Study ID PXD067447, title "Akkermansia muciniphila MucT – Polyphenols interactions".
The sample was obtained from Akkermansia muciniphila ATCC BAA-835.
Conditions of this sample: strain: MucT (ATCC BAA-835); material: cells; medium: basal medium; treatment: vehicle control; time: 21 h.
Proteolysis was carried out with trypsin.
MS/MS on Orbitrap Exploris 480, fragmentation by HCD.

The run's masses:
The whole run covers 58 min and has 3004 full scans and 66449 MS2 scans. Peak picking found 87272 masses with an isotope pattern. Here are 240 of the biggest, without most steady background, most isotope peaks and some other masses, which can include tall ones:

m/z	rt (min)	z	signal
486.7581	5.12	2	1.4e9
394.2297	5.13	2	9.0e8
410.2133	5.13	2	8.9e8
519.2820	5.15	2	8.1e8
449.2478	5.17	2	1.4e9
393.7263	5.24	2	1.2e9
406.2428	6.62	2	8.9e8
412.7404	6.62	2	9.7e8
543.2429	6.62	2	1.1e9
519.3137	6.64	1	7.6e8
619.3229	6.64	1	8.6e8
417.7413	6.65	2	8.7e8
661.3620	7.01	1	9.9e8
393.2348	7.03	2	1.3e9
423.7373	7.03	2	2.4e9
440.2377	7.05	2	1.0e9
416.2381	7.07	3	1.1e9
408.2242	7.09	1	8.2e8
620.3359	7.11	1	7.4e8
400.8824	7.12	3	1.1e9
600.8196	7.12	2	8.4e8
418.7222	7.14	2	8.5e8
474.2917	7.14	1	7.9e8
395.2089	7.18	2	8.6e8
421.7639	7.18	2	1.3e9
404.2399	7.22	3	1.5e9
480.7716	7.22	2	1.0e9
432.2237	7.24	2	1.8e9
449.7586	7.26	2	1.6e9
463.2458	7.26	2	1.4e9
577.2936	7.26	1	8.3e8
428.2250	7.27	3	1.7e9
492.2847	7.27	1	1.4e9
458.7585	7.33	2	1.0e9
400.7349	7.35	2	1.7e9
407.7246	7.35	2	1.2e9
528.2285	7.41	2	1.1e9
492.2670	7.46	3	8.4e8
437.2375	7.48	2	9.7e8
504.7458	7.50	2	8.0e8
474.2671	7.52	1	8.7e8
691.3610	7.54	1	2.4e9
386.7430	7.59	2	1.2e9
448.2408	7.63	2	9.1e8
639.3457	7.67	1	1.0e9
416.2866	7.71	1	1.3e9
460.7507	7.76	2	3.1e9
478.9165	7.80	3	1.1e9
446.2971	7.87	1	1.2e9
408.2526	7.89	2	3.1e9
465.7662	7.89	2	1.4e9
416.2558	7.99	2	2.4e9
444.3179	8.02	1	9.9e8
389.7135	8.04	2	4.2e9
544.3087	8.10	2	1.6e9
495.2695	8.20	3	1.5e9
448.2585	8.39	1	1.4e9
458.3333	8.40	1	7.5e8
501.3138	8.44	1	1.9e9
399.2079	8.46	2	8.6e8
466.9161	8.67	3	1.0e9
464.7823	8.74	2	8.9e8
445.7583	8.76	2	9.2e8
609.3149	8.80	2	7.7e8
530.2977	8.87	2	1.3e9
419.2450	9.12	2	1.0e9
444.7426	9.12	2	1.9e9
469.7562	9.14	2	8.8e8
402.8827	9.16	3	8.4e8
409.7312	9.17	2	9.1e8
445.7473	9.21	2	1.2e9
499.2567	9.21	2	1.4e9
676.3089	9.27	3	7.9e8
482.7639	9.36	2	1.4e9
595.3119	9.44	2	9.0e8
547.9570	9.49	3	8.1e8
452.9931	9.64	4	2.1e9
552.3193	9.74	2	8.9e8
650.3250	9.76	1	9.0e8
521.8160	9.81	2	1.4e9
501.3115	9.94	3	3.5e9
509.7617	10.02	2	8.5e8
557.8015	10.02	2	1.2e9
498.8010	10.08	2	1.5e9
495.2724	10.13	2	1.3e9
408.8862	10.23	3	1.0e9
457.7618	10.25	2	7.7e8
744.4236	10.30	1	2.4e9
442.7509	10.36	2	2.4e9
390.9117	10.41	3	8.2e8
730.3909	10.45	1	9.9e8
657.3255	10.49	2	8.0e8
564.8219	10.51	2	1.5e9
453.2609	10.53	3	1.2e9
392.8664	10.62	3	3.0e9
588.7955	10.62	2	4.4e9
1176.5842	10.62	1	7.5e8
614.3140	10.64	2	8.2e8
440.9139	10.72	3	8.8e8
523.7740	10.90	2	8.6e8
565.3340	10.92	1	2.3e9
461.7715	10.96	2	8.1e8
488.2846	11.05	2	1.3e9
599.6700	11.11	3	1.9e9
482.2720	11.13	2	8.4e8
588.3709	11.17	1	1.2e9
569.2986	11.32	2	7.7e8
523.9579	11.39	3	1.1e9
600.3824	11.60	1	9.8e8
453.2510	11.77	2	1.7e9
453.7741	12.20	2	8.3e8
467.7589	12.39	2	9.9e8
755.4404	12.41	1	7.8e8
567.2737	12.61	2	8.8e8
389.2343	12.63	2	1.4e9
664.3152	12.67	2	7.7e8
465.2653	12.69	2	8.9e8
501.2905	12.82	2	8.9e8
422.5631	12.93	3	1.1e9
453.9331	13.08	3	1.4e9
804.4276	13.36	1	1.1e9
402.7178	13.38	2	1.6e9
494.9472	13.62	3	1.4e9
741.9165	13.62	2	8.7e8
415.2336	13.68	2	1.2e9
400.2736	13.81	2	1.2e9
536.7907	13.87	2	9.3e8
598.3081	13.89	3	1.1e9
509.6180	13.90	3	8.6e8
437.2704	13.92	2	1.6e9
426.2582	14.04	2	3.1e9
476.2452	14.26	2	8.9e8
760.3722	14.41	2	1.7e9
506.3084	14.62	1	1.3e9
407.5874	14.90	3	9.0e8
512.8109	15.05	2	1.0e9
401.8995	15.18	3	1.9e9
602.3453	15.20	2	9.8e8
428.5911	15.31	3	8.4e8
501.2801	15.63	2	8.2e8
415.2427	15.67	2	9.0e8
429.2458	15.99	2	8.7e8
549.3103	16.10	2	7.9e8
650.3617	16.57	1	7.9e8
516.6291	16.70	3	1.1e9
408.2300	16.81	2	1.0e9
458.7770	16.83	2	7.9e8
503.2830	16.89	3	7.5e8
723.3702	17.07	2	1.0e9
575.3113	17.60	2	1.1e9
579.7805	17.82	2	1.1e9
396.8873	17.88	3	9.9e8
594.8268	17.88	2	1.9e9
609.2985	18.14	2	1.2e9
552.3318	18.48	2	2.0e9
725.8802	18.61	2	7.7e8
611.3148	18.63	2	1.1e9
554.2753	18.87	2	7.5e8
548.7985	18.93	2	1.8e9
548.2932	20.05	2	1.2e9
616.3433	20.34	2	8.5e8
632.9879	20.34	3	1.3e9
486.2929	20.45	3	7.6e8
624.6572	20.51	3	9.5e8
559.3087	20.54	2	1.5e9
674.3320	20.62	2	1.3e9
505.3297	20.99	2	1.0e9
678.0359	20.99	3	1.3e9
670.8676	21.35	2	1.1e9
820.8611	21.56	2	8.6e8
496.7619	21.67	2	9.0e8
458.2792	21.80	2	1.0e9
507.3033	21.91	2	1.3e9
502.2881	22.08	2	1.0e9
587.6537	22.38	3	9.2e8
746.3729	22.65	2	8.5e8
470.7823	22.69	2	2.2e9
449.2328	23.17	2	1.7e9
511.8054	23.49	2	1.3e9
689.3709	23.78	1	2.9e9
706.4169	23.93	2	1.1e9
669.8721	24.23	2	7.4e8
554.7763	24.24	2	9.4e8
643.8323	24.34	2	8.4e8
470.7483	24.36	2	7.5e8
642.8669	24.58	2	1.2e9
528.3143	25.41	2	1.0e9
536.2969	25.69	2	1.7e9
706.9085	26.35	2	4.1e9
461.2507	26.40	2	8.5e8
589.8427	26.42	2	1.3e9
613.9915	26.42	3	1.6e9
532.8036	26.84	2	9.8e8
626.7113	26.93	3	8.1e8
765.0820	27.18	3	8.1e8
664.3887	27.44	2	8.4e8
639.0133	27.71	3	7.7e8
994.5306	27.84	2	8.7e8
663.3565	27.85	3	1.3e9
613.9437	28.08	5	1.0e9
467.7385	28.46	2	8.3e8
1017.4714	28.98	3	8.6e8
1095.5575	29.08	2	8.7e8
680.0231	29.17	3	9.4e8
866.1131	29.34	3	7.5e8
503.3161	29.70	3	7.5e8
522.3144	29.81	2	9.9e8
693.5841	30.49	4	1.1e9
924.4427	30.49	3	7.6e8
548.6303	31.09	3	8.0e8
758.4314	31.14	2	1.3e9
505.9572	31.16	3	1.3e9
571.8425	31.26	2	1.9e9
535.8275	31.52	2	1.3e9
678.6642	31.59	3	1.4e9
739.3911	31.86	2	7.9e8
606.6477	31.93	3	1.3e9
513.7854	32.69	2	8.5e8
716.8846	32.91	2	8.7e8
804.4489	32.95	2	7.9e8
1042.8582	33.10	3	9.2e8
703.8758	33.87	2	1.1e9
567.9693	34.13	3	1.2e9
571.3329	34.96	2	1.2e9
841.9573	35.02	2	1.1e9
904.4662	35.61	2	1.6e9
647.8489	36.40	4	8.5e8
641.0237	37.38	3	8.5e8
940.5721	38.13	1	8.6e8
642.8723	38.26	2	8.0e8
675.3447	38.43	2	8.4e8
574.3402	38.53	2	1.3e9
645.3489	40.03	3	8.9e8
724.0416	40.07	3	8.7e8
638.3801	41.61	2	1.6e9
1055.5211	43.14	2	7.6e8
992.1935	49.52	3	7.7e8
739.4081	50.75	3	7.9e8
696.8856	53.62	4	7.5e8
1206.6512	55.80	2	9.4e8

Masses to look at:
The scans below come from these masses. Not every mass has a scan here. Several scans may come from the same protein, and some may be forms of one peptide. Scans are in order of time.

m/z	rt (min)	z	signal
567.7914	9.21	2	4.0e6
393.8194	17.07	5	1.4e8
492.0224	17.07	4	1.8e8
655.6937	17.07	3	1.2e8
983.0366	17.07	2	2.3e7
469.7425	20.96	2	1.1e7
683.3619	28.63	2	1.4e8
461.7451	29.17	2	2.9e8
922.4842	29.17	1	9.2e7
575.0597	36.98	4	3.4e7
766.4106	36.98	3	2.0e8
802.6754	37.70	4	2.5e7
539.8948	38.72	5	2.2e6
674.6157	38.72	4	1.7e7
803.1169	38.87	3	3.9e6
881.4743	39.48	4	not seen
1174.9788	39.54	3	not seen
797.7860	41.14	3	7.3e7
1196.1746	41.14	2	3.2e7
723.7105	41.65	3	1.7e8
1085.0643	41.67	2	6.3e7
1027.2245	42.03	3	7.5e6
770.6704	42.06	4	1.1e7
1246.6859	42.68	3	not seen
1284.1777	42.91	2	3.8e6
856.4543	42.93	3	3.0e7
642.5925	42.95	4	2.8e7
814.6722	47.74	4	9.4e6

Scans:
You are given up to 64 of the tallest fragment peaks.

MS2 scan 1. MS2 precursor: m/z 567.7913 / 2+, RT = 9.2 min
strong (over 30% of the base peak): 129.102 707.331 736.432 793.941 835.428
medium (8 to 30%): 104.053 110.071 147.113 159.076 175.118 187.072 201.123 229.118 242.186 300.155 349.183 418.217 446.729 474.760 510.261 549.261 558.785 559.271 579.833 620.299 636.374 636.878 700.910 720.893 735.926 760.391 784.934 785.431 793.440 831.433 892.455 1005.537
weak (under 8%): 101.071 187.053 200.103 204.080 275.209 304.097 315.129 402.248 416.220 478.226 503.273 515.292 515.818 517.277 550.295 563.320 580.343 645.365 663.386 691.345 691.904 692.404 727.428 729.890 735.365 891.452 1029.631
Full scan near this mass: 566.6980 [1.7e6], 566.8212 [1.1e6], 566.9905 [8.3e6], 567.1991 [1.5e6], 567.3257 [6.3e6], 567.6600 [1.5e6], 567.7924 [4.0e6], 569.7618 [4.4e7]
Peptide candidates:
1. DALKSAAESSR (high, 99%)
Annotated peaks: 707.33 y7, 835.43 y8, 620.30 y6, 418.22 y8²⁺, 558.79 prec-H2O²⁺, 187.07 b2, 349.18 y3, 549.26 y5, 175.12 y1, 559.27 prec-NH3²⁺, 474.76 y9²⁺, 159.08 a2, 300.16 b3, 478.23 y4

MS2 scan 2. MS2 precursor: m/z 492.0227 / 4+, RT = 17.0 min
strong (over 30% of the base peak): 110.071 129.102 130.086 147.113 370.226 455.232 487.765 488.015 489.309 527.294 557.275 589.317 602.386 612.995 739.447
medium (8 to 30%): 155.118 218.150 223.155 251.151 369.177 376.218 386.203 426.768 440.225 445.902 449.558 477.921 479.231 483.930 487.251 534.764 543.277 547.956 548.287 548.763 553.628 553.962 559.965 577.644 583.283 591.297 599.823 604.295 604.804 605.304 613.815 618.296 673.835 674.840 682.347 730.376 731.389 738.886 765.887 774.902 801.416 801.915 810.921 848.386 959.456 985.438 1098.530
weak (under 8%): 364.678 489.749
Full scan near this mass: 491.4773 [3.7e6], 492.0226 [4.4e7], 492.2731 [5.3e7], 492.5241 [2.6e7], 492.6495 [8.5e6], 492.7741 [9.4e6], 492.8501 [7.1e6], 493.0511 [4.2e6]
Peptide candidates:
1. KAADGRDVYHIHIISAAK (high, 99%)
Annotated peaks: 613.00 y17³⁺, 110.07 imm(H), 129.10 y1-H2O, 487.77 prec-NH3⁴⁺, 488.02 prec-NH3⁴⁺ 13C, 370.23 y7²⁺, 527.29 y14³⁺, 147.11 y1, 602.39 y6, 739.45 y7, 130.09 y1-NH3, 557.28 b10²⁺, 589.32 y16³⁺, 455.23 b12³⁺, 548.76 b10-NH3²⁺, 682.35 b12²⁺, 376.22 y4, 613.82 b11²⁺, 218.15 y2, 386.20 b4, 426.77 y8²⁺, 251.15 int(HI), 673.84 b12-NH3²⁺, 369.18 b4-NH3, 959.46 b9-NH3, 223.16 int(HI-CO), 605.30 b11-NH3²⁺, 738.89 b13²⁺, 730.38 b13-NH3²⁺

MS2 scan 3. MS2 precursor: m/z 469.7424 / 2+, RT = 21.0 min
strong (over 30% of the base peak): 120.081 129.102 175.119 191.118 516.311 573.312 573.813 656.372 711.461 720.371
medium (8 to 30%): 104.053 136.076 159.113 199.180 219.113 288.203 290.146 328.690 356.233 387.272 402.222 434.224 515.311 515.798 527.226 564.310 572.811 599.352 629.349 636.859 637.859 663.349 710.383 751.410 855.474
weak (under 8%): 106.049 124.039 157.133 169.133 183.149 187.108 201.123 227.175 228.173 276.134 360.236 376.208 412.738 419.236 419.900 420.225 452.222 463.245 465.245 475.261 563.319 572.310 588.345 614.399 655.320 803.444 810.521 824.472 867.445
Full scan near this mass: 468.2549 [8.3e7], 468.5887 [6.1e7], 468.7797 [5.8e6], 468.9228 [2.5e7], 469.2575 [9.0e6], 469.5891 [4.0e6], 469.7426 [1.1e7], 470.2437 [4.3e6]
Peptide candidates:
1. AFGM[+15.9949]EVLR (high, 99%)
Annotated peaks: 720.37 y6, 656.37 y6-CH4SO, 120.08 imm(F), 191.12 a2, 516.31 y4, 175.12 y1, 434.22 y7²⁺, 219.11 b2, 663.35 y5, 104.05 imm(M), 402.22 y7-CH4SO²⁺, 387.27 y3, 288.20 y2, 599.35 y5-CH4SO, 276.13 b3, 867.45 y7, 803.44 y7-CH4SO

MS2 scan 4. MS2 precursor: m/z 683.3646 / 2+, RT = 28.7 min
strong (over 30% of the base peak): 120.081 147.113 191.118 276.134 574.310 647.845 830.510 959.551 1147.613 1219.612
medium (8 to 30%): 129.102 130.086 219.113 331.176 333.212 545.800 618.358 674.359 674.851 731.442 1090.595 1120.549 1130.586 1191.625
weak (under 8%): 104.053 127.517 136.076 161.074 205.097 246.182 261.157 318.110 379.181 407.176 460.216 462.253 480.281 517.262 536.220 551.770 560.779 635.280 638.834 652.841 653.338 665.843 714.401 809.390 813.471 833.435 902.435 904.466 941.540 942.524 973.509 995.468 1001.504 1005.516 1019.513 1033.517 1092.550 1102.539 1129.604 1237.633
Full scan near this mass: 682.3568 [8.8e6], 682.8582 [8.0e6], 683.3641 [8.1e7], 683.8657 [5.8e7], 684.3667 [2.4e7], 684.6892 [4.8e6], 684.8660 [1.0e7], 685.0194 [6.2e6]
Against scan 3, the neutral mass is about 427.24 Da heavier. The peaks in common include scan 3's b2 and b3. Moved by the same mass, divided by the ion's charge: scan 3's y5 to 1090.60 (y9 here), y6 to 1147.61 (y10 here), y7²⁺ to 647.85 (y11²⁺ here).
Peptide candidates:
1. AFGMEVLRESVK (high, 99%)
Annotated peaks: 1147.61 y10, 191.12 a2, 574.31 y10²⁺, 959.55 y8, 647.85 y11²⁺, 276.13 b3, 830.51 y7, 147.11 y1, 120.08 imm(F), 1219.61 b11, 731.44 y6, 219.11 b2, 129.10 y1-H2O, 130.09 y1-NH3, 1120.55 b10, 618.36 y5, 1191.63 a11, 1090.60 y9, 545.80 y9²⁺, 674.36 prec-H2O²⁺, 333.21 y3, 674.85 prec-NH3²⁺, 1130.59 y10-NH3, 941.54 y8-H2O, 246.18 y2, 1033.52 b9, 1129.60 y10-H2O, 104.05 imm(M), 551.77 b10-H2O²⁺, 536.22 b5, 1005.52 a9, 1102.54 b10-H2O, 904.47 b8, 560.78 b10²⁺, 942.52 y8-NH3, 462.25 y4, 480.28 y8²⁺, 813.47 y7-NH3, 407.18 b4, 635.28 b6, 318.11 int(GME), 1092.55 a10, 379.18 a4, 638.83 y11-H2O²⁺, 517.26 b9²⁺, 205.10 int(FG)

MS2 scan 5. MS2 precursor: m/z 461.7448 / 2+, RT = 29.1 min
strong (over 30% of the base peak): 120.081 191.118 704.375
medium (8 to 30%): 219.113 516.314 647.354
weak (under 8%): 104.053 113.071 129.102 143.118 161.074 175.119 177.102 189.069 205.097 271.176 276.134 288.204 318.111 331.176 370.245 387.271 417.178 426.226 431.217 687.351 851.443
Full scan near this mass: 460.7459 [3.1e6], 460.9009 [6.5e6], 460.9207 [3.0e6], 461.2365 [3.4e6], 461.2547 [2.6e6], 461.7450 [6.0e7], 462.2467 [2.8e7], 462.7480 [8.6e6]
Compared with scan 3, the neutral mass is about 16.00 Da lighter. Shared peaks include that scan's b2, b3, y1, y2, y3 and y4. Shifted by that mass, divided by the ion's charge: scan 3's y5 to 647.35, y6 to 704.38, y7 to 851.44, y7²⁺ to 426.23.
Peptide candidates:
1. AFGMEVLR (high, 99%)
Annotated peaks: 704.38 y6, 191.12 a2, 120.08 imm(F), 516.31 y4, 647.35 y5, 219.11 b2, 276.13 b3, 387.27 y3, 175.12 y1, 851.44 y7, 205.10 int(FG), 426.23 y7²⁺, 318.11 int(GME), 288.20 y2, 104.05 imm(M), 271.18 y2-NH3, 417.18 int(GMEV), 189.07 int(GM), 687.35 y6-NH3, 161.07 int(GM-CO), 177.10 int(FG-CO), 370.25 y3-NH3

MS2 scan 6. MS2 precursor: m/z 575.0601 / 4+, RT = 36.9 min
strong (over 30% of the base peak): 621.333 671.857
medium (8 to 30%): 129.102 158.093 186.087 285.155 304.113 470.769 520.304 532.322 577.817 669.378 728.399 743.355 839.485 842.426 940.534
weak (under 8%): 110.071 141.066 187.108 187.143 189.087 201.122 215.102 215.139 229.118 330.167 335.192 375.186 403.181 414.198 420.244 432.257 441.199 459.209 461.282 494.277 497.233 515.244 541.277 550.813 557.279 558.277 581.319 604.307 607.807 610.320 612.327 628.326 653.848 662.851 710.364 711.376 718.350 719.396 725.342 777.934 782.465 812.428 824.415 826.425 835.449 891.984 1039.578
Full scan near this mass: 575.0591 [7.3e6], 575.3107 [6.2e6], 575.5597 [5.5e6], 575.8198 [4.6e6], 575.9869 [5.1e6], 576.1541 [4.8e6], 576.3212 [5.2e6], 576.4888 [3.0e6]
Peptide candidates:
1. NAVETLDVITSDVTGIHATGRK (high, 99%)
Annotated peaks: 671.86 y13²⁺, 621.33 y12²⁺, 728.40 y14²⁺, 577.82 y11²⁺, 669.38 y6, 743.36 b7, 520.30 y10²⁺, 470.77 y9²⁺, 940.53 y9, 285.16 b3, 158.09 a2, 186.09 b2, 532.32 y5, 839.49 y8, 842.43 b8, 129.10 y1-H2O, 304.11 int(TSD), 662.85 y13-H2O²⁺, 835.45 y16²⁺, 824.42 b8-H2O, 414.20 b4, 229.12 int(VE), 515.24 b5, 461.28 y4, 719.40 y14-H2O²⁺, 459.21 int(ETLD), 215.14 int(TL), 335.19 y6²⁺, 330.17 int(VET), 777.93 y15²⁺, 187.14 int(TL-CO), 612.33 y12-H2O²⁺, 782.47 y7, 610.32 b6-H2O, 420.24 y8²⁺, 201.12 int(VT), 189.09 int(TS), 628.33 b6, 725.34 b7-H2O, 497.23 b5-H2O, 187.11 int(DV-CO), 403.18 int(TSDV), 110.07 imm(H), 215.10 int(DV), 891.98 y17²⁺

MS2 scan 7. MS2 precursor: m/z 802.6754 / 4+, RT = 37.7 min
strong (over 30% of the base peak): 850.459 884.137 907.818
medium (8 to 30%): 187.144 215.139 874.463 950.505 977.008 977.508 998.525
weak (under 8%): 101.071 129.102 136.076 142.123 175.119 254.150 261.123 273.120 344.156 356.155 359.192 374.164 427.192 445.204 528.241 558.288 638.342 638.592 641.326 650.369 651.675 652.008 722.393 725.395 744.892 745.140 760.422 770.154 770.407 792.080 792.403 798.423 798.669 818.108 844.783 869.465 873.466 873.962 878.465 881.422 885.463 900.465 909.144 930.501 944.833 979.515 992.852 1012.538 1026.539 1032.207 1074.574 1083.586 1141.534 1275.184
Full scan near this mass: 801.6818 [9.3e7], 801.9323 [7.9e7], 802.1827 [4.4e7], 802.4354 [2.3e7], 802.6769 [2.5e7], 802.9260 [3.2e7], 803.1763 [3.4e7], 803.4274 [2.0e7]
Peptide candidates: no confident match

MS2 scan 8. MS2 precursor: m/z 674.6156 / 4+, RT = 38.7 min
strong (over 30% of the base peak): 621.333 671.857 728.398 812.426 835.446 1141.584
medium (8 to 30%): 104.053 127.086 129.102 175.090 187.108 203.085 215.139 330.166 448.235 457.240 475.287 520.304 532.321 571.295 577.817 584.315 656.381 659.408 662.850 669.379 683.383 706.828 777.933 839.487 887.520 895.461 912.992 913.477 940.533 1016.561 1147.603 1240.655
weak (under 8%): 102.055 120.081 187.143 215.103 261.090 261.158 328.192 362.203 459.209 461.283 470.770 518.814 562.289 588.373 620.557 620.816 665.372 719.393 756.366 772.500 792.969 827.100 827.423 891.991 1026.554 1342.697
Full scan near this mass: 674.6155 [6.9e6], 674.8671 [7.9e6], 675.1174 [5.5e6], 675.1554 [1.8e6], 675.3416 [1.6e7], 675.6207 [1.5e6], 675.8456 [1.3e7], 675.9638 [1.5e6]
Relative to scan 6, this peptide measures about 398.22 Da heavier. The peaks in common include scan 6's y10²⁺, y11²⁺, y12²⁺, y13²⁺, y14²⁺, y15²⁺, y16²⁺ and y17²⁺. Shifted by that mass: scan 6's b2 to 584.32 (b5 here), b3 to 683.38 (b6 here), b4 to 812.43 (b7 here), b5 to 913.48 (b8 here), b6 to 1026.55 (b9 here).
Peptide candidates:
1. ELRNAVETLDVITSDVTGIHATGRK (high, 99%)
Annotated peaks: 671.86 y13²⁺, 728.40 y14²⁺, 621.33 y12²⁺, 835.45 y16²⁺, 1141.58 b10, 812.43 b7, 913.48 b8, 571.30 b10²⁺, 683.38 b6, 669.38 y6, 777.93 y15²⁺, 940.53 y9, 895.46 b8-H2O, 1240.66 b11, 577.82 y11²⁺, 839.49 y8, 520.30 y10²⁺, 330.17 int(VET), 532.32 y5, 457.24 b8²⁺, 215.14 a2, 129.10 y1-H2O, 662.85 y13-H2O²⁺, 187.11 int(DV-CO), 584.32 b5, 1026.55 b9, 1342.70 y13, 562.29 b10-H2O²⁺, 665.37 b6-H2O, 102.06 a1, 470.77 y9²⁺, 215.10 int(DV), 459.21 int(ETLD), 461.28 y4, 891.99 y17²⁺
Likely interfering peptide: AMMEDIAILTGGK (2+), giving 203.09 b2, 261.16 y3, 362.20 y4, 475.29 y5, 588.37 y6, 659.41 y7, 887.52 y9, 1016.56 y10, 1147.60 y11

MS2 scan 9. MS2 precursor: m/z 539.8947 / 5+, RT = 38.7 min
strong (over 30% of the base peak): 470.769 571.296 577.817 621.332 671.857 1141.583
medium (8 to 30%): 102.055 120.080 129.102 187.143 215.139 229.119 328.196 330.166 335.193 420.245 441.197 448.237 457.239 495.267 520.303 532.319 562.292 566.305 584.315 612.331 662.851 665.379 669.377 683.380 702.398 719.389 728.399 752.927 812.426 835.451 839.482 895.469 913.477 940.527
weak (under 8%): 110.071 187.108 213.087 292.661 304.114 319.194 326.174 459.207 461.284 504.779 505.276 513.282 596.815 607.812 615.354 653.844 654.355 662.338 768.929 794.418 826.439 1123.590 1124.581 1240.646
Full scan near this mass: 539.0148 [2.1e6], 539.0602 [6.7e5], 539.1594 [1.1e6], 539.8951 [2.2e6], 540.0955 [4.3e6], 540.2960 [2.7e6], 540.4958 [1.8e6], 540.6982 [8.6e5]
The same neutral mass as scan 8, at another charge and at about the same time. The peaks in common include scan 8's y9, y9²⁺, y10²⁺, y11²⁺, y12²⁺, y13²⁺, y14²⁺ and y16²⁺.
Peptide candidates:
1. ELRNAVETLDVITSDVTGIHATGRK (high, 99%)
Annotated peaks: 671.86 y13²⁺, 621.33 y12²⁺, 577.82 y11²⁺, 571.30 b10²⁺, 470.77 y9²⁺, 1141.58 b10, 669.38 y6, 520.30 y10²⁺, 584.32 b5, 683.38 b6, 728.40 y14²⁺, 566.31 b5-H2O, 812.43 b7, 532.32 y5, 330.17 int(VET), 448.24 y13³⁺, 940.53 y9, 662.85 y13-H2O²⁺, 839.48 y8, 665.38 b6-H2O, 457.24 b8²⁺, 129.10 y1-H2O, 562.29 b10-H2O²⁺, 612.33 y12-H2O²⁺, 495.27 b4-H2O, 215.14 a2, 420.25 y8²⁺, 229.12 int(VE), 335.19 y6²⁺, 719.39 b13-NH3²⁺, 895.47 b8-H2O, 102.06 a1, 913.48 b8, 835.45 y16²⁺, 110.07 imm(H), 505.28 b9-H2O²⁺ 13C, 459.21 int(ETLD), 304.11 int(TSD), 826.44 y16-H2O²⁺, 1240.65 b11, 504.78 b9-H2O²⁺, 794.42 b7-H2O, 461.28 y4, 513.28 b4, 768.93 y15-H2O²⁺, 292.66 b5²⁺

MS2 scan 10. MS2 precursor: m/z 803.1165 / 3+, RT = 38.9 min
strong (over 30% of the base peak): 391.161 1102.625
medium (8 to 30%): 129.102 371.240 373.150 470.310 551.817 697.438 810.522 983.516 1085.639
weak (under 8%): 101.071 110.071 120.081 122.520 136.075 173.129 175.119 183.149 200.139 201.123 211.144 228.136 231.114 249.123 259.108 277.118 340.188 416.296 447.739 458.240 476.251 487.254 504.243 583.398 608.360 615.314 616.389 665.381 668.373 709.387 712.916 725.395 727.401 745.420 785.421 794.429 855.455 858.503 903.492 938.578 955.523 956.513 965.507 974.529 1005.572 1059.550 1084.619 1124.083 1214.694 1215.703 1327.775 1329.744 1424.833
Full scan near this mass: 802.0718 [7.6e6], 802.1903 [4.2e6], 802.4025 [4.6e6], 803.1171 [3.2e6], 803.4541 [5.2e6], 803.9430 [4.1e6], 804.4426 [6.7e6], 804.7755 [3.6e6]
Peptide candidates:
1. ESVKSPVQGAPLEFQLNLVPVR (high, 99%)
Annotated peaks: 371.24 y3, 697.44 y6, 1085.64 y9, 983.52 b10, 810.52 y7, 470.31 y4, 340.19 int(PLE), 1424.83 y12, 1215.70 y10 13C, 938.58 y8, 120.08 imm(F), 1214.69 y10, 712.92 y12²⁺, 965.51 b10-H2O, 175.12 y1, 583.40 y5, 487.25 int(PLEF), 727.40 b7, 101.07 imm(Q), 955.52 a10, 615.31 int(PLEFQ), 855.46 b8, 1327.78 y11, 447.74 b9-H2O²⁺, 709.39 b7-H2O
Likely interfering peptide: EFNIPFLEAERLK (2+), giving 277.12 b2, 391.16 b3, 416.30 y3, 504.24 b4, 745.42 y6, 858.50 y7, 1005.57 y8, 1102.63 y9

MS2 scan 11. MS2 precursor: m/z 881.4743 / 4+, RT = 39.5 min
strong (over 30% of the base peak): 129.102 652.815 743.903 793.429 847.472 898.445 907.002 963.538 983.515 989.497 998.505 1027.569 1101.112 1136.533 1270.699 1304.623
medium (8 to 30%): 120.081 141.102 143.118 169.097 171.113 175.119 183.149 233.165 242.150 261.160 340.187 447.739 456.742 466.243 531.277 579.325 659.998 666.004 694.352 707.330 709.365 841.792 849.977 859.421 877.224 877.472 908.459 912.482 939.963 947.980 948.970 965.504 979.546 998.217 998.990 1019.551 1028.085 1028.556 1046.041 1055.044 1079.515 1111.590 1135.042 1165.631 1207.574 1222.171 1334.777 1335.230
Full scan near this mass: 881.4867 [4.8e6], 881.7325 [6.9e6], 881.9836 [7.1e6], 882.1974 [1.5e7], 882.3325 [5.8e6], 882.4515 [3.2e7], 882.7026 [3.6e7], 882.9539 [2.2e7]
Relative to scan 10, this peptide measures about 1115.54 Da heavier. The peaks in common include scan 10's b10 and y1. Shifted by that mass, divided by the ion's charge: scan 10's y12²⁺ to 1270.70 (y23²⁺ here).
Peptide candidates:
1. ESVKSPVQGAPLEFQLNLVPVRDALKSAAESSR (fairly high, 90%)
Annotated peaks: 1270.70 y23²⁺, 907.00 y17²⁺, 963.54 y18²⁺, 847.47 y23³⁺, 983.52 b10, 793.43 y15²⁺, 1101.11 y20²⁺, 1027.57 y19²⁺, 743.90 y14²⁺, 1165.63 y21²⁺, 340.19 int(PLE), 849.98 y16²⁺, 120.08 imm(F), 965.50 b10-H2O, 707.33 y7, 877.47 prec-NH3⁴⁺ 13C, 531.28 b5, 456.74 b9²⁺, 1222.17 y22²⁺, 877.22 prec-NH3⁴⁺, 447.74 b9-H2O²⁺, 912.48 b9, 1019.55 y10, 466.24 y9-NH3²⁺, 175.12 y1, 998.22 y28³⁺
Likely interfering peptide: FICSNAGLRQKVEDYAVTILPAGGNDVDLYQR (4+), giving 261.16 b2, 579.33 y4, 694.35 y5, 1079.52 y9, 1136.53 y10, 1207.57 y11, 1304.62 y12

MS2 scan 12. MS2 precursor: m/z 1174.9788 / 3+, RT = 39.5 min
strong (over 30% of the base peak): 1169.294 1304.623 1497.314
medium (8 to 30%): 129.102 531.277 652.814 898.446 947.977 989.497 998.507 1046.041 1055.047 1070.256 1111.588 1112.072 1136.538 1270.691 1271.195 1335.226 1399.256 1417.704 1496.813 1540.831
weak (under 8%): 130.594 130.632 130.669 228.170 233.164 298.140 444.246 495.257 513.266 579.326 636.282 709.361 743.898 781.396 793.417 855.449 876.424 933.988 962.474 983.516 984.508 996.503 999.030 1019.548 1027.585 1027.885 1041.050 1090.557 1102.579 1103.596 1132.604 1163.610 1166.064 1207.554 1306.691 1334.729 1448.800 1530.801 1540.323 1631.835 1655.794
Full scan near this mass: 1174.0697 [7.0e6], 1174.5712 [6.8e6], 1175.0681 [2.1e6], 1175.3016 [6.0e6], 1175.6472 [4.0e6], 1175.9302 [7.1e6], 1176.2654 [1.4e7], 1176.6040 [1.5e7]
Same neutral mass as scan 11, in a different charge state and at about the same time. Shared peaks include scan 11's b5, b10, y10, y14²⁺, y19²⁺ and y23²⁺.
Peptide candidates:
1. ESVKSPVQGAPLEFQLNLVPVRDALKSAAESSR (low, 60%)
Annotated peaks: 1169.29 prec-NH3³⁺, 1271.20 y23²⁺ 13C, 531.28 b5, 1496.81 y28²⁺, 1270.69 y23²⁺, 444.25 b4, 513.27 b5-H2O, 1334.73 y25²⁺, 1540.32 y29²⁺, 1027.59 y19²⁺, 855.45 b8, 298.14 b3-H2O, 1019.55 y10, 983.52 b10, 743.90 y14²⁺
Likely interfering peptide: FICSNAGLRQKVEDYAVTILPAGGNDVDLYQR (3+), giving 579.33 y4, 636.28 b6, 793.42 y6, 1136.54 y10, 1304.62 y12, 1417.70 y13, 1631.84 y15

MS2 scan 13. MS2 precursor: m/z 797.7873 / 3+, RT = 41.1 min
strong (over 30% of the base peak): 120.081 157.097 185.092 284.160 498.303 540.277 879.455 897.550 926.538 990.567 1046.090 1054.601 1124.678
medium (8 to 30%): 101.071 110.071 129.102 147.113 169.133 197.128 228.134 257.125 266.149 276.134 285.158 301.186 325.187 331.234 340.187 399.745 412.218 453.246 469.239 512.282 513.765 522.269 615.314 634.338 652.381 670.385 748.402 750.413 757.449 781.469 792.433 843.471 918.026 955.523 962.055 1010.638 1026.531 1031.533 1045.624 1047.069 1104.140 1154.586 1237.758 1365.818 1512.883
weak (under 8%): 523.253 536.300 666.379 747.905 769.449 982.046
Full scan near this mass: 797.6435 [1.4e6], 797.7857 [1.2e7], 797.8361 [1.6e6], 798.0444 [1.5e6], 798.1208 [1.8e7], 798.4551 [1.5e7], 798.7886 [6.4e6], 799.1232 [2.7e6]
Peptide candidates:
1. SPVQGAPLEFQLNLVPVRDALK (fairly high, 85%)
2. PSVQGAPLEFQLNLVPVRDALK (very low, 10%)
These differ by one swap of neighbours.
Annotated peaks, taking the likeliest candidate: 926.54 y16²⁺, 990.57 y18²⁺, 879.46 b9, 185.09 b2, 1046.09 y19-NH3²⁺, 897.55 y8, 1124.68 y10, 120.08 imm(F), 1054.60 y19²⁺, 540.28 b6, 157.10 a2, 284.16 b3, 412.22 b4, 1237.76 y11, 1010.64 y9, 129.10 y1-H2O, 276.13 int(FQ), 1104.14 y20²⁺, 325.19 int(PVQ), 962.06 y17²⁺, 615.31 int(PLEFQ), 169.13 int(PV-CO), 266.15 b3-H2O, 147.11 y1, 1154.59 b11, 228.13 int(VQ), 101.07 imm(Q), 340.19 int(PLE), 522.27 b6-H2O, 918.03 y16-NH3²⁺, 750.41 b8, 1026.53 b10, 1365.82 y12, 399.75 y7²⁺, 469.24 b5, 512.28 a6, 652.38 int(PVRDAL), 331.23 y3, 285.16 int(VQG), 197.13 int(PV), 257.13 int(QGA), 453.25 int(PVQGA), 1512.88 y13, 982.05 y18-NH3²⁺, 523.25 b6-NH3

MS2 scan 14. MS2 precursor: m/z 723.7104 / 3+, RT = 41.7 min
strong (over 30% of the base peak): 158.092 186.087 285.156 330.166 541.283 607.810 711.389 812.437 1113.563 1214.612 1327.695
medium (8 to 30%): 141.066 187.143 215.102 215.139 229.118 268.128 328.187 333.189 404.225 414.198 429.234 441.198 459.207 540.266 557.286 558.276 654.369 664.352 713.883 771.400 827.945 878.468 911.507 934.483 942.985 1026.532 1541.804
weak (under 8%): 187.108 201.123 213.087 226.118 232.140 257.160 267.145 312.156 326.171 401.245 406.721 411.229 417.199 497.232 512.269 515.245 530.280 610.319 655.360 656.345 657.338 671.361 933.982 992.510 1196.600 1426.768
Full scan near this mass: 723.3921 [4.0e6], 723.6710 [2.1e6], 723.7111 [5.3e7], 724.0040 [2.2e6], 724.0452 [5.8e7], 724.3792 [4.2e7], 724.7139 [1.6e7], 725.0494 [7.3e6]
Against scan 6, this peptide measures about 128.10 Da lighter. Recurring here: that scan's b2, b3, b4 and b5. Moved by the same mass: that scan's y4 to 333.19 (y3 here), y5 to 404.23 (y4 here), y6 to 541.28 (y5 here), y7 to 654.37 (y6 here), y8 to 711.39 (y7 here).
Peptide candidates:
1. NAVETLDVITSDVTGIHATGR (high, 99%)
Annotated peaks: 1214.61 y12, 285.16 b3, 186.09 b2, 1113.56 y11, 158.09 a2, 812.44 y8, 1327.70 y13, 541.28 y5, 607.81 y12²⁺, 711.39 y7, 330.17 int(VET), 664.35 y13²⁺, 1026.53 y10, 911.51 y9, 771.40 y15²⁺, 404.23 y4, 942.99 y18²⁺, 429.23 int(TLDV), 229.12 int(VE), 328.19 int(LDV), 459.21 int(ETLD), 557.29 y11²⁺, 713.88 y14²⁺, 878.47 y17²⁺, 827.95 y16²⁺, 268.13 b3-NH3, 333.19 y3, 414.20 b4, 654.37 y6, 934.48 y18-H2O²⁺ 13C, 215.10 int(DV), 215.14 int(TL), 187.14 int(TL-CO), 1541.80 y15, 187.11 int(DV-CO), 497.23 b5-H2O, 1426.77 y14, 406.72 y8²⁺, 267.15 b3-H2O, 312.16 int(VET-H2O), 232.14 y2, 201.12 int(VT), 933.98 y18-H2O²⁺, 257.16 a3, 515.25 b5, 610.32 b6-H2O, 1196.60 y12-H2O, 417.20 int(ITSD)

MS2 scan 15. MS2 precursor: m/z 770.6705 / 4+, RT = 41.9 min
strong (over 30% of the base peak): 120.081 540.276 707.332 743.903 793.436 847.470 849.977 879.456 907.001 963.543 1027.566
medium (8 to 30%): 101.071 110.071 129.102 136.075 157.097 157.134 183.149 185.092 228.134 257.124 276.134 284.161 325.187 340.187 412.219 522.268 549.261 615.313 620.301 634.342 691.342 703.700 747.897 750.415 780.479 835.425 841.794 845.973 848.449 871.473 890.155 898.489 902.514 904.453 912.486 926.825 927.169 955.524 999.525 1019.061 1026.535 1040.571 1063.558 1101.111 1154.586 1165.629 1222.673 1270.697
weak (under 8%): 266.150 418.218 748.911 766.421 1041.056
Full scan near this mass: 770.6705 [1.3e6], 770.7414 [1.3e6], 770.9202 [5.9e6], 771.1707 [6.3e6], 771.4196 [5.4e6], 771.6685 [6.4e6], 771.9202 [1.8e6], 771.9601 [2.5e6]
Against scan 11, the neutral mass is about 443.22 Da lighter. Shared peaks include that scan's y16²⁺, y17²⁺, y18²⁺, y19²⁺, y20²⁺, y21²⁺, y23²⁺ and y23³⁺.
Peptide candidates:
1. SPVQGAPLEFQLNLVPVRDALKSAAESSR (fairly high, 95%)
Annotated peaks: 907.00 y17²⁺, 743.90 y14²⁺, 847.47 y23³⁺, 963.54 y18²⁺, 793.44 y15²⁺, 120.08 imm(F), 879.46 b9, 849.98 y16²⁺, 540.28 b6, 707.33 y7, 1027.57 y19²⁺, 1101.11 y20²⁺, 185.09 b2, 1270.70 y23²⁺, 1165.63 y21²⁺, 157.10 a2, 101.07 imm(Q), 412.22 b4, 276.13 int(FQ), 284.16 b3, 750.42 b8, 1026.54 b10, 1154.59 b11, 890.16 y25³⁺, 549.26 y5, 340.19 int(PLE), 620.30 y6, 1019.06 y19-NH3²⁺, 228.13 int(VQ), 615.31 int(PLEFQ), 835.43 y8, 522.27 b6-H2O, 257.12 int(QGA), 898.49 y17-NH3²⁺, 325.19 int(PVQ), 418.22 y8²⁺, 748.91 y28⁴⁺, 266.15 b3-H2O, 766.42 prec-NH3⁴⁺

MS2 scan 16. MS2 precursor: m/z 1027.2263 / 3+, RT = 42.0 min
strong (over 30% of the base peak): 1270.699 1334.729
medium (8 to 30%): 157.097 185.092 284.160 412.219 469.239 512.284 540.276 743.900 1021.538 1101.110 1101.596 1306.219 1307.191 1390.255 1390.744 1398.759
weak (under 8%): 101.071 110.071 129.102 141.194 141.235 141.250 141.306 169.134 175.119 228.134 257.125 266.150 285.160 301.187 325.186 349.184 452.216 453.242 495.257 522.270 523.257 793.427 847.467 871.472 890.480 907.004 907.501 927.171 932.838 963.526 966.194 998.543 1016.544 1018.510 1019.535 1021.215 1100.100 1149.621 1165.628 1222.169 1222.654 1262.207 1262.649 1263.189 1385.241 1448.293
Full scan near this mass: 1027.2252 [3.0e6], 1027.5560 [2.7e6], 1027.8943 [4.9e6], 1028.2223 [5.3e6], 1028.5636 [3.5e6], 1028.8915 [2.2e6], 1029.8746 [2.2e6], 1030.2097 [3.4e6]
The same neutral mass as scan 15, at another charge and at about the same time. Shared peaks include that scan's b6, y14²⁺, y15²⁺, y17²⁺, y18²⁺, y20²⁺, y21²⁺ and y23²⁺.
Peptide candidates:
1. SPVQGAPLEFQLNLVPVRDALKSAAESSR (high, 99%)
Annotated peaks: 1270.70 y23²⁺, 1334.73 y25²⁺, 540.28 b6, 1398.76 y26²⁺, 412.22 b4, 743.90 y14²⁺, 1306.22 y24²⁺, 185.09 b2, 284.16 b3, 1021.54 prec-NH3³⁺, 1101.11 y20²⁺, 512.28 a6, 157.10 a2, 1390.26 y26-NH3²⁺, 469.24 b5, 325.19 int(PVQ), 1448.29 y27²⁺, 1165.63 y21²⁺, 522.27 b6-H2O, 523.26 b6-NH3, 266.15 b3-H2O, 1019.54 y10, 1021.22 prec-H2O³⁺, 257.13 int(QGA), 907.50 y17²⁺ 13C, 963.53 y18²⁺, 1222.17 y22²⁺, 793.43 y15²⁺, 349.18 y3, 907.00 y17²⁺, 932.84 y26³⁺, 175.12 y1, 453.24 int(PVQGA), 452.22 b5-NH3, 101.07 imm(Q), 228.13 int(VQ)

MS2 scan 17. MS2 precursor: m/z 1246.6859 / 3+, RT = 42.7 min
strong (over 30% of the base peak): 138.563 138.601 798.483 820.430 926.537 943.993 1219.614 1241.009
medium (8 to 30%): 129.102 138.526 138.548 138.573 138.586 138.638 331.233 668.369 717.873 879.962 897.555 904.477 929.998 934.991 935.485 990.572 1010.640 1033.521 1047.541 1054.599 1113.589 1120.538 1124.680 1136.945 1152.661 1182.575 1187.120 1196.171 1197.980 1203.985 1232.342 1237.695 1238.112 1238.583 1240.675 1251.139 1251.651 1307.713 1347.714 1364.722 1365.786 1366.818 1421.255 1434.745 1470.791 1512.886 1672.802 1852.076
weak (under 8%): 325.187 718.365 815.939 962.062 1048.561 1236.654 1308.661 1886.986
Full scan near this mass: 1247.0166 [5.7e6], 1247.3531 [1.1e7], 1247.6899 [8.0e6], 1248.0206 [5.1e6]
Compared with scan 13, this peptide measures about 1346.70 Da heavier. Shared peaks include that scan's y8, y9, y10, y13, y16²⁺, y17²⁺, y18²⁺ and y19²⁺. Shifted by that mass: that scan's b6 to 1886.99 (b18 here).
Peptide candidates:
1. AFGMEVLRESVKSPVQGAPLEFQLNLVPVRDALK (high, 99%)
Annotated peaks: 798.48 y7, 1241.01 prec-NH3³⁺, 926.54 y16²⁺, 1219.61 b11, 943.99 b18²⁺, 1124.68 y10, 1470.79 b27²⁺, 1152.66 y21²⁺, 1852.08 y16, 1240.68 prec-H2O³⁺, 1196.17 y22²⁺, 897.56 y8, 1347.71 b12, 1113.59 b21²⁺, 1251.65 b23²⁺ 13C, 1434.75 b13, 935.49 b18-NH3²⁺, 1512.89 y13, 129.10 y1-H2O, 717.87 b13²⁺, 1010.64 y9, 331.23 y3, 990.57 y18²⁺, 879.96 b16²⁺, 904.48 b8, 1421.26 b26²⁺, 1187.12 b22²⁺, 934.99 b18-H2O²⁺, 1364.72 b25²⁺, 1307.71 b24²⁺, 1033.52 b9, 1251.14 b23²⁺, 1054.60 y19²⁺, 1120.54 b10, 325.19 int(PVQ), 1886.99 b18, 815.94 b15²⁺, 962.06 y17²⁺

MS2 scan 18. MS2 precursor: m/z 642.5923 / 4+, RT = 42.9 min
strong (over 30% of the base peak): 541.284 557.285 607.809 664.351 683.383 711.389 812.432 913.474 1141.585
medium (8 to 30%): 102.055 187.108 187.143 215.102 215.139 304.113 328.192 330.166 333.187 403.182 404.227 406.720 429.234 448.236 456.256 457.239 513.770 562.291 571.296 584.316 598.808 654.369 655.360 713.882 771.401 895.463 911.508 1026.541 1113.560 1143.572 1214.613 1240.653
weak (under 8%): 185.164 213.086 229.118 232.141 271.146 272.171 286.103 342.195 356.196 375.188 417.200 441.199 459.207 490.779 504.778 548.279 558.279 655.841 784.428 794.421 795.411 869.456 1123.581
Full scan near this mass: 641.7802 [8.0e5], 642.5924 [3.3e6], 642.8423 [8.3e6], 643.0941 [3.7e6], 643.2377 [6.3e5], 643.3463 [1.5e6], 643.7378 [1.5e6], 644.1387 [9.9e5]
Relative to scan 8, the neutral mass is about 128.09 Da lighter. The peaks in common include scan 8's b5, b6, b7, b8, b8²⁺, b10, b10²⁺ and b11. Moved by the same mass, divided by the ion's charge: that scan's y4 to 333.19 (y3 here), y5 to 404.23 (y4 here), y6 to 541.28 (y5 here), y8 to 711.39 (y7 here), y10²⁺ to 456.26 (y9²⁺ here).
Peptide candidates:
1. ELRNAVETLDVITSDVTGIHATGR (high, 99%)
Annotated peaks: 607.81 y12²⁺, 812.43 b7, 1141.59 b10, 664.35 y13²⁺, 557.29 y11²⁺, 541.28 y5, 711.39 y7, 683.38 b6, 913.47 b8, 571.30 b10²⁺, 1214.61 y12, 1113.56 y11, 404.23 y4, 895.46 b8-H2O, 513.77 y10²⁺, 406.72 b7²⁺, 330.17 int(VET), 215.14 a2, 1240.65 b11, 448.24 b8-H2O²⁺, 457.24 b8²⁺, 456.26 y9²⁺, 911.51 y9, 584.32 b5, 304.11 int(TSD), 333.19 y3, 215.10 int(DV), 187.11 int(DV-CO), 654.37 y6, 403.18 int(TSDV), 429.23 int(TLDV), 713.88 y14²⁺, 598.81 y12-H2O²⁺, 562.29 b10-H2O²⁺, 102.06 a1, 459.21 int(ETLD), 504.78 b9-H2O²⁺, 794.42 b7-H2O, 229.12 int(VE), 784.43 a7, 356.20 y7²⁺, 548.28 y11-H2O²⁺, 1123.58 b10-H2O, 271.15 y5²⁺, 417.20 int(ITSD), 232.14 y2, 342.20 b6²⁺, 286.10 int(TSD-H2O), 655.84 y13-NH3²⁺, 869.46 b16-H2O²⁺

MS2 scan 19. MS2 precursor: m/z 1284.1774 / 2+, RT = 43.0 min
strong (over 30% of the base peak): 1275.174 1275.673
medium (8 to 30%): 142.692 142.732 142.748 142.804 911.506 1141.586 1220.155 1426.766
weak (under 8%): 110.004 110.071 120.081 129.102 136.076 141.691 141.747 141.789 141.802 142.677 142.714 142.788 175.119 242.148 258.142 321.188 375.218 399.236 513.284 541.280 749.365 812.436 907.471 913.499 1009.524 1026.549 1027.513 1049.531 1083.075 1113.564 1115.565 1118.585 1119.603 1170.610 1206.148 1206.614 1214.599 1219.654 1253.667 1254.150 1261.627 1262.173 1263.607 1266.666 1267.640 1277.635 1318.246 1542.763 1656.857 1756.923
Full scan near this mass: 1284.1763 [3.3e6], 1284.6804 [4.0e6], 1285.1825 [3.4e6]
Same neutral mass as scan 18, at another charge and at about the same time. Recurring here: that scan's b10, y5, y9 and y11.
Peptide candidates:
1. ELRNAVETLDVITSDVTGIHATGR (fairly high, 90%)
Annotated peaks: 1275.67 prec-NH3²⁺, 1275.17 prec-H2O²⁺, 1141.59 b10, 1220.16 y23²⁺ 13C, 911.51 y9, 1426.77 y14, 1219.65 y23²⁺, 1656.86 b15, 1026.55 b9, 399.24 b3, 1113.56 y11, 541.28 y5, 175.12 y1, 110.07 imm(H), 1009.52 b9-NH3

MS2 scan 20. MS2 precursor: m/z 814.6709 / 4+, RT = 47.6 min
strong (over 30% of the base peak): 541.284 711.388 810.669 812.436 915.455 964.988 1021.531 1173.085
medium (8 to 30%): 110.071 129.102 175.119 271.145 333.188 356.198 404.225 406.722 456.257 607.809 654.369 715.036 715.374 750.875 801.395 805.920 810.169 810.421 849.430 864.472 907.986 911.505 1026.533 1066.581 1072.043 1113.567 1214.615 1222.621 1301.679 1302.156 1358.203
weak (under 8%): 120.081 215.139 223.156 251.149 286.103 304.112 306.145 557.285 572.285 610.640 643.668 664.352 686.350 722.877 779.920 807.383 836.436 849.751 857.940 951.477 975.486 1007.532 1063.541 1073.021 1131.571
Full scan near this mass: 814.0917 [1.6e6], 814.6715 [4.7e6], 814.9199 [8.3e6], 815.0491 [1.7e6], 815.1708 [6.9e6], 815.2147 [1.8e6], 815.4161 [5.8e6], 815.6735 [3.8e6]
Compared with scan 19, the neutral mass is about 688.31 Da heavier. The peaks in common include that scan's y1, y5, y9 and y11.
Peptide candidates:
1. SAAESSRELRNAVETLDVITSDVTGIHATGR (high, 99%)
Annotated peaks: 915.46 b17²⁺, 964.99 b18²⁺, 812.44 y8, 1173.09 b22²⁺, 1021.53 b19²⁺, 711.39 y7, 541.28 y5, 810.67 prec-NH3⁴⁺ 13C, 810.42 prec-NH3⁴⁺, 1214.62 y12, 1113.57 y11, 404.23 y4, 406.72 y8²⁺, 271.15 y5²⁺, 715.37 b20³⁺ 13C, 607.81 y12²⁺, 456.26 y9²⁺, 1026.53 y10, 911.51 y9, 110.07 imm(H), 1072.04 b20²⁺, 715.04 b20³⁺, 801.40 b15²⁺, 750.88 b14²⁺, 849.43 b16-NH3²⁺, 356.20 y7²⁺, 654.37 y6, 175.12 y1, 1358.20 b26²⁺, 333.19 y3, 810.17 prec-H2O⁴⁺, 1222.62 b23²⁺, 223.16 int(IH-CO), 1063.54 b20-NH3²⁺, 857.94 b16²⁺, 610.64 b17³⁺, 557.29 y11²⁺, 664.35 y13²⁺, 951.48 b27³⁺, 251.15 int(IH), 686.35 b13²⁺, 304.11 int(ESS), 286.10 int(ESS-H2O), 215.14 int(TL), 643.67 b18³⁺

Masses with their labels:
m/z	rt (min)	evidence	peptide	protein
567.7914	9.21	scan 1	DALKSAAESSR	Uncharacterized protein (B2UNY1)
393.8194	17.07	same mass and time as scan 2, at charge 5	KAADGRDVYHIHIISAAK	Uncharacterized protein (B2UNY1)
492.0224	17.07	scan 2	KAADGRDVYHIHIISAAK	Uncharacterized protein (B2UNY1)
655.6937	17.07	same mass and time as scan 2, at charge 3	KAADGRDVYHIHIISAAK	Uncharacterized protein (B2UNY1)
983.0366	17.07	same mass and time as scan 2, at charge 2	KAADGRDVYHIHIISAAK	Uncharacterized protein (B2UNY1)
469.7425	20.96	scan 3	AFGM[+15.9949]EVLR	Uncharacterized protein (B2UNY1)
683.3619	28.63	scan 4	AFGMEVLRESVK	Uncharacterized protein (B2UNY1)
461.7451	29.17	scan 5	AFGMEVLR	Uncharacterized protein (B2UNY1)
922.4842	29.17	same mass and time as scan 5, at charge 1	AFGMEVLR	Uncharacterized protein (B2UNY1)
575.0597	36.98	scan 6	NAVETLDVITSDVTGIHATGRK	Uncharacterized protein (B2UNY1)
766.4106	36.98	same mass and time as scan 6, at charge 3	NAVETLDVITSDVTGIHATGRK	Uncharacterized protein (B2UNY1)
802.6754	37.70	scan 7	unknown	-
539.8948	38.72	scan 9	ELRNAVETLDVITSDVTGIHATGRK	Uncharacterized protein (B2UNY1)
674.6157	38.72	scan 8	ELRNAVETLDVITSDVTGIHATGRK	Uncharacterized protein (B2UNY1)
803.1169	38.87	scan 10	ESVKSPVQGAPLEFQLNLVPVR	Uncharacterized protein (B2UNY1)
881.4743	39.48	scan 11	ESVKSPVQGAPLEFQLNLVPVRDALKSAAESSR	Uncharacterized protein (B2UNY1)
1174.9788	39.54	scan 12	ESVKSPVQGAPLEFQLNLVPVRDALKSAAESSR (uncertain)	Uncharacterized protein (B2UNY1), if the peptide is right
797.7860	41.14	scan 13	SPVQGAPLEFQLNLVPVRDALK	Uncharacterized protein (B2UNY1)
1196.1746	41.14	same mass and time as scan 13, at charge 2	SPVQGAPLEFQLNLVPVRDALK	Uncharacterized protein (B2UNY1)
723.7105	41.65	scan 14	NAVETLDVITSDVTGIHATGR	Uncharacterized protein (B2UNY1)
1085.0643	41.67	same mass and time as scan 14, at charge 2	NAVETLDVITSDVTGIHATGR	Uncharacterized protein (B2UNY1)
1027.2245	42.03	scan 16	SPVQGAPLEFQLNLVPVRDALKSAAESSR	Uncharacterized protein (B2UNY1)
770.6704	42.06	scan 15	SPVQGAPLEFQLNLVPVRDALKSAAESSR	Uncharacterized protein (B2UNY1)
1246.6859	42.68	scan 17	AFGMEVLRESVKSPVQGAPLEFQLNLVPVRDALK	Uncharacterized protein (B2UNY1)
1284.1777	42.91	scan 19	ELRNAVETLDVITSDVTGIHATGR	Uncharacterized protein (B2UNY1)
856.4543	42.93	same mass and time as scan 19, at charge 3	ELRNAVETLDVITSDVTGIHATGR	Uncharacterized protein (B2UNY1)
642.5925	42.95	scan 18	ELRNAVETLDVITSDVTGIHATGR	Uncharacterized protein (B2UNY1)
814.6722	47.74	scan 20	SAAESSRELRNAVETLDVITSDVTGIHATGR	Uncharacterized protein (B2UNY1)

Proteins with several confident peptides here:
- Scans 1, 2, 3, 4, 5, 6, 8, 9, 10, 11, 13, 14, 15, 16, 17, 18, 19 and 20: 14 peptides of Uncharacterized protein (Amuc_0513, B2UNY1). These scans cover residues 651-733 of its 733 residues. Scan 12 may belong here too.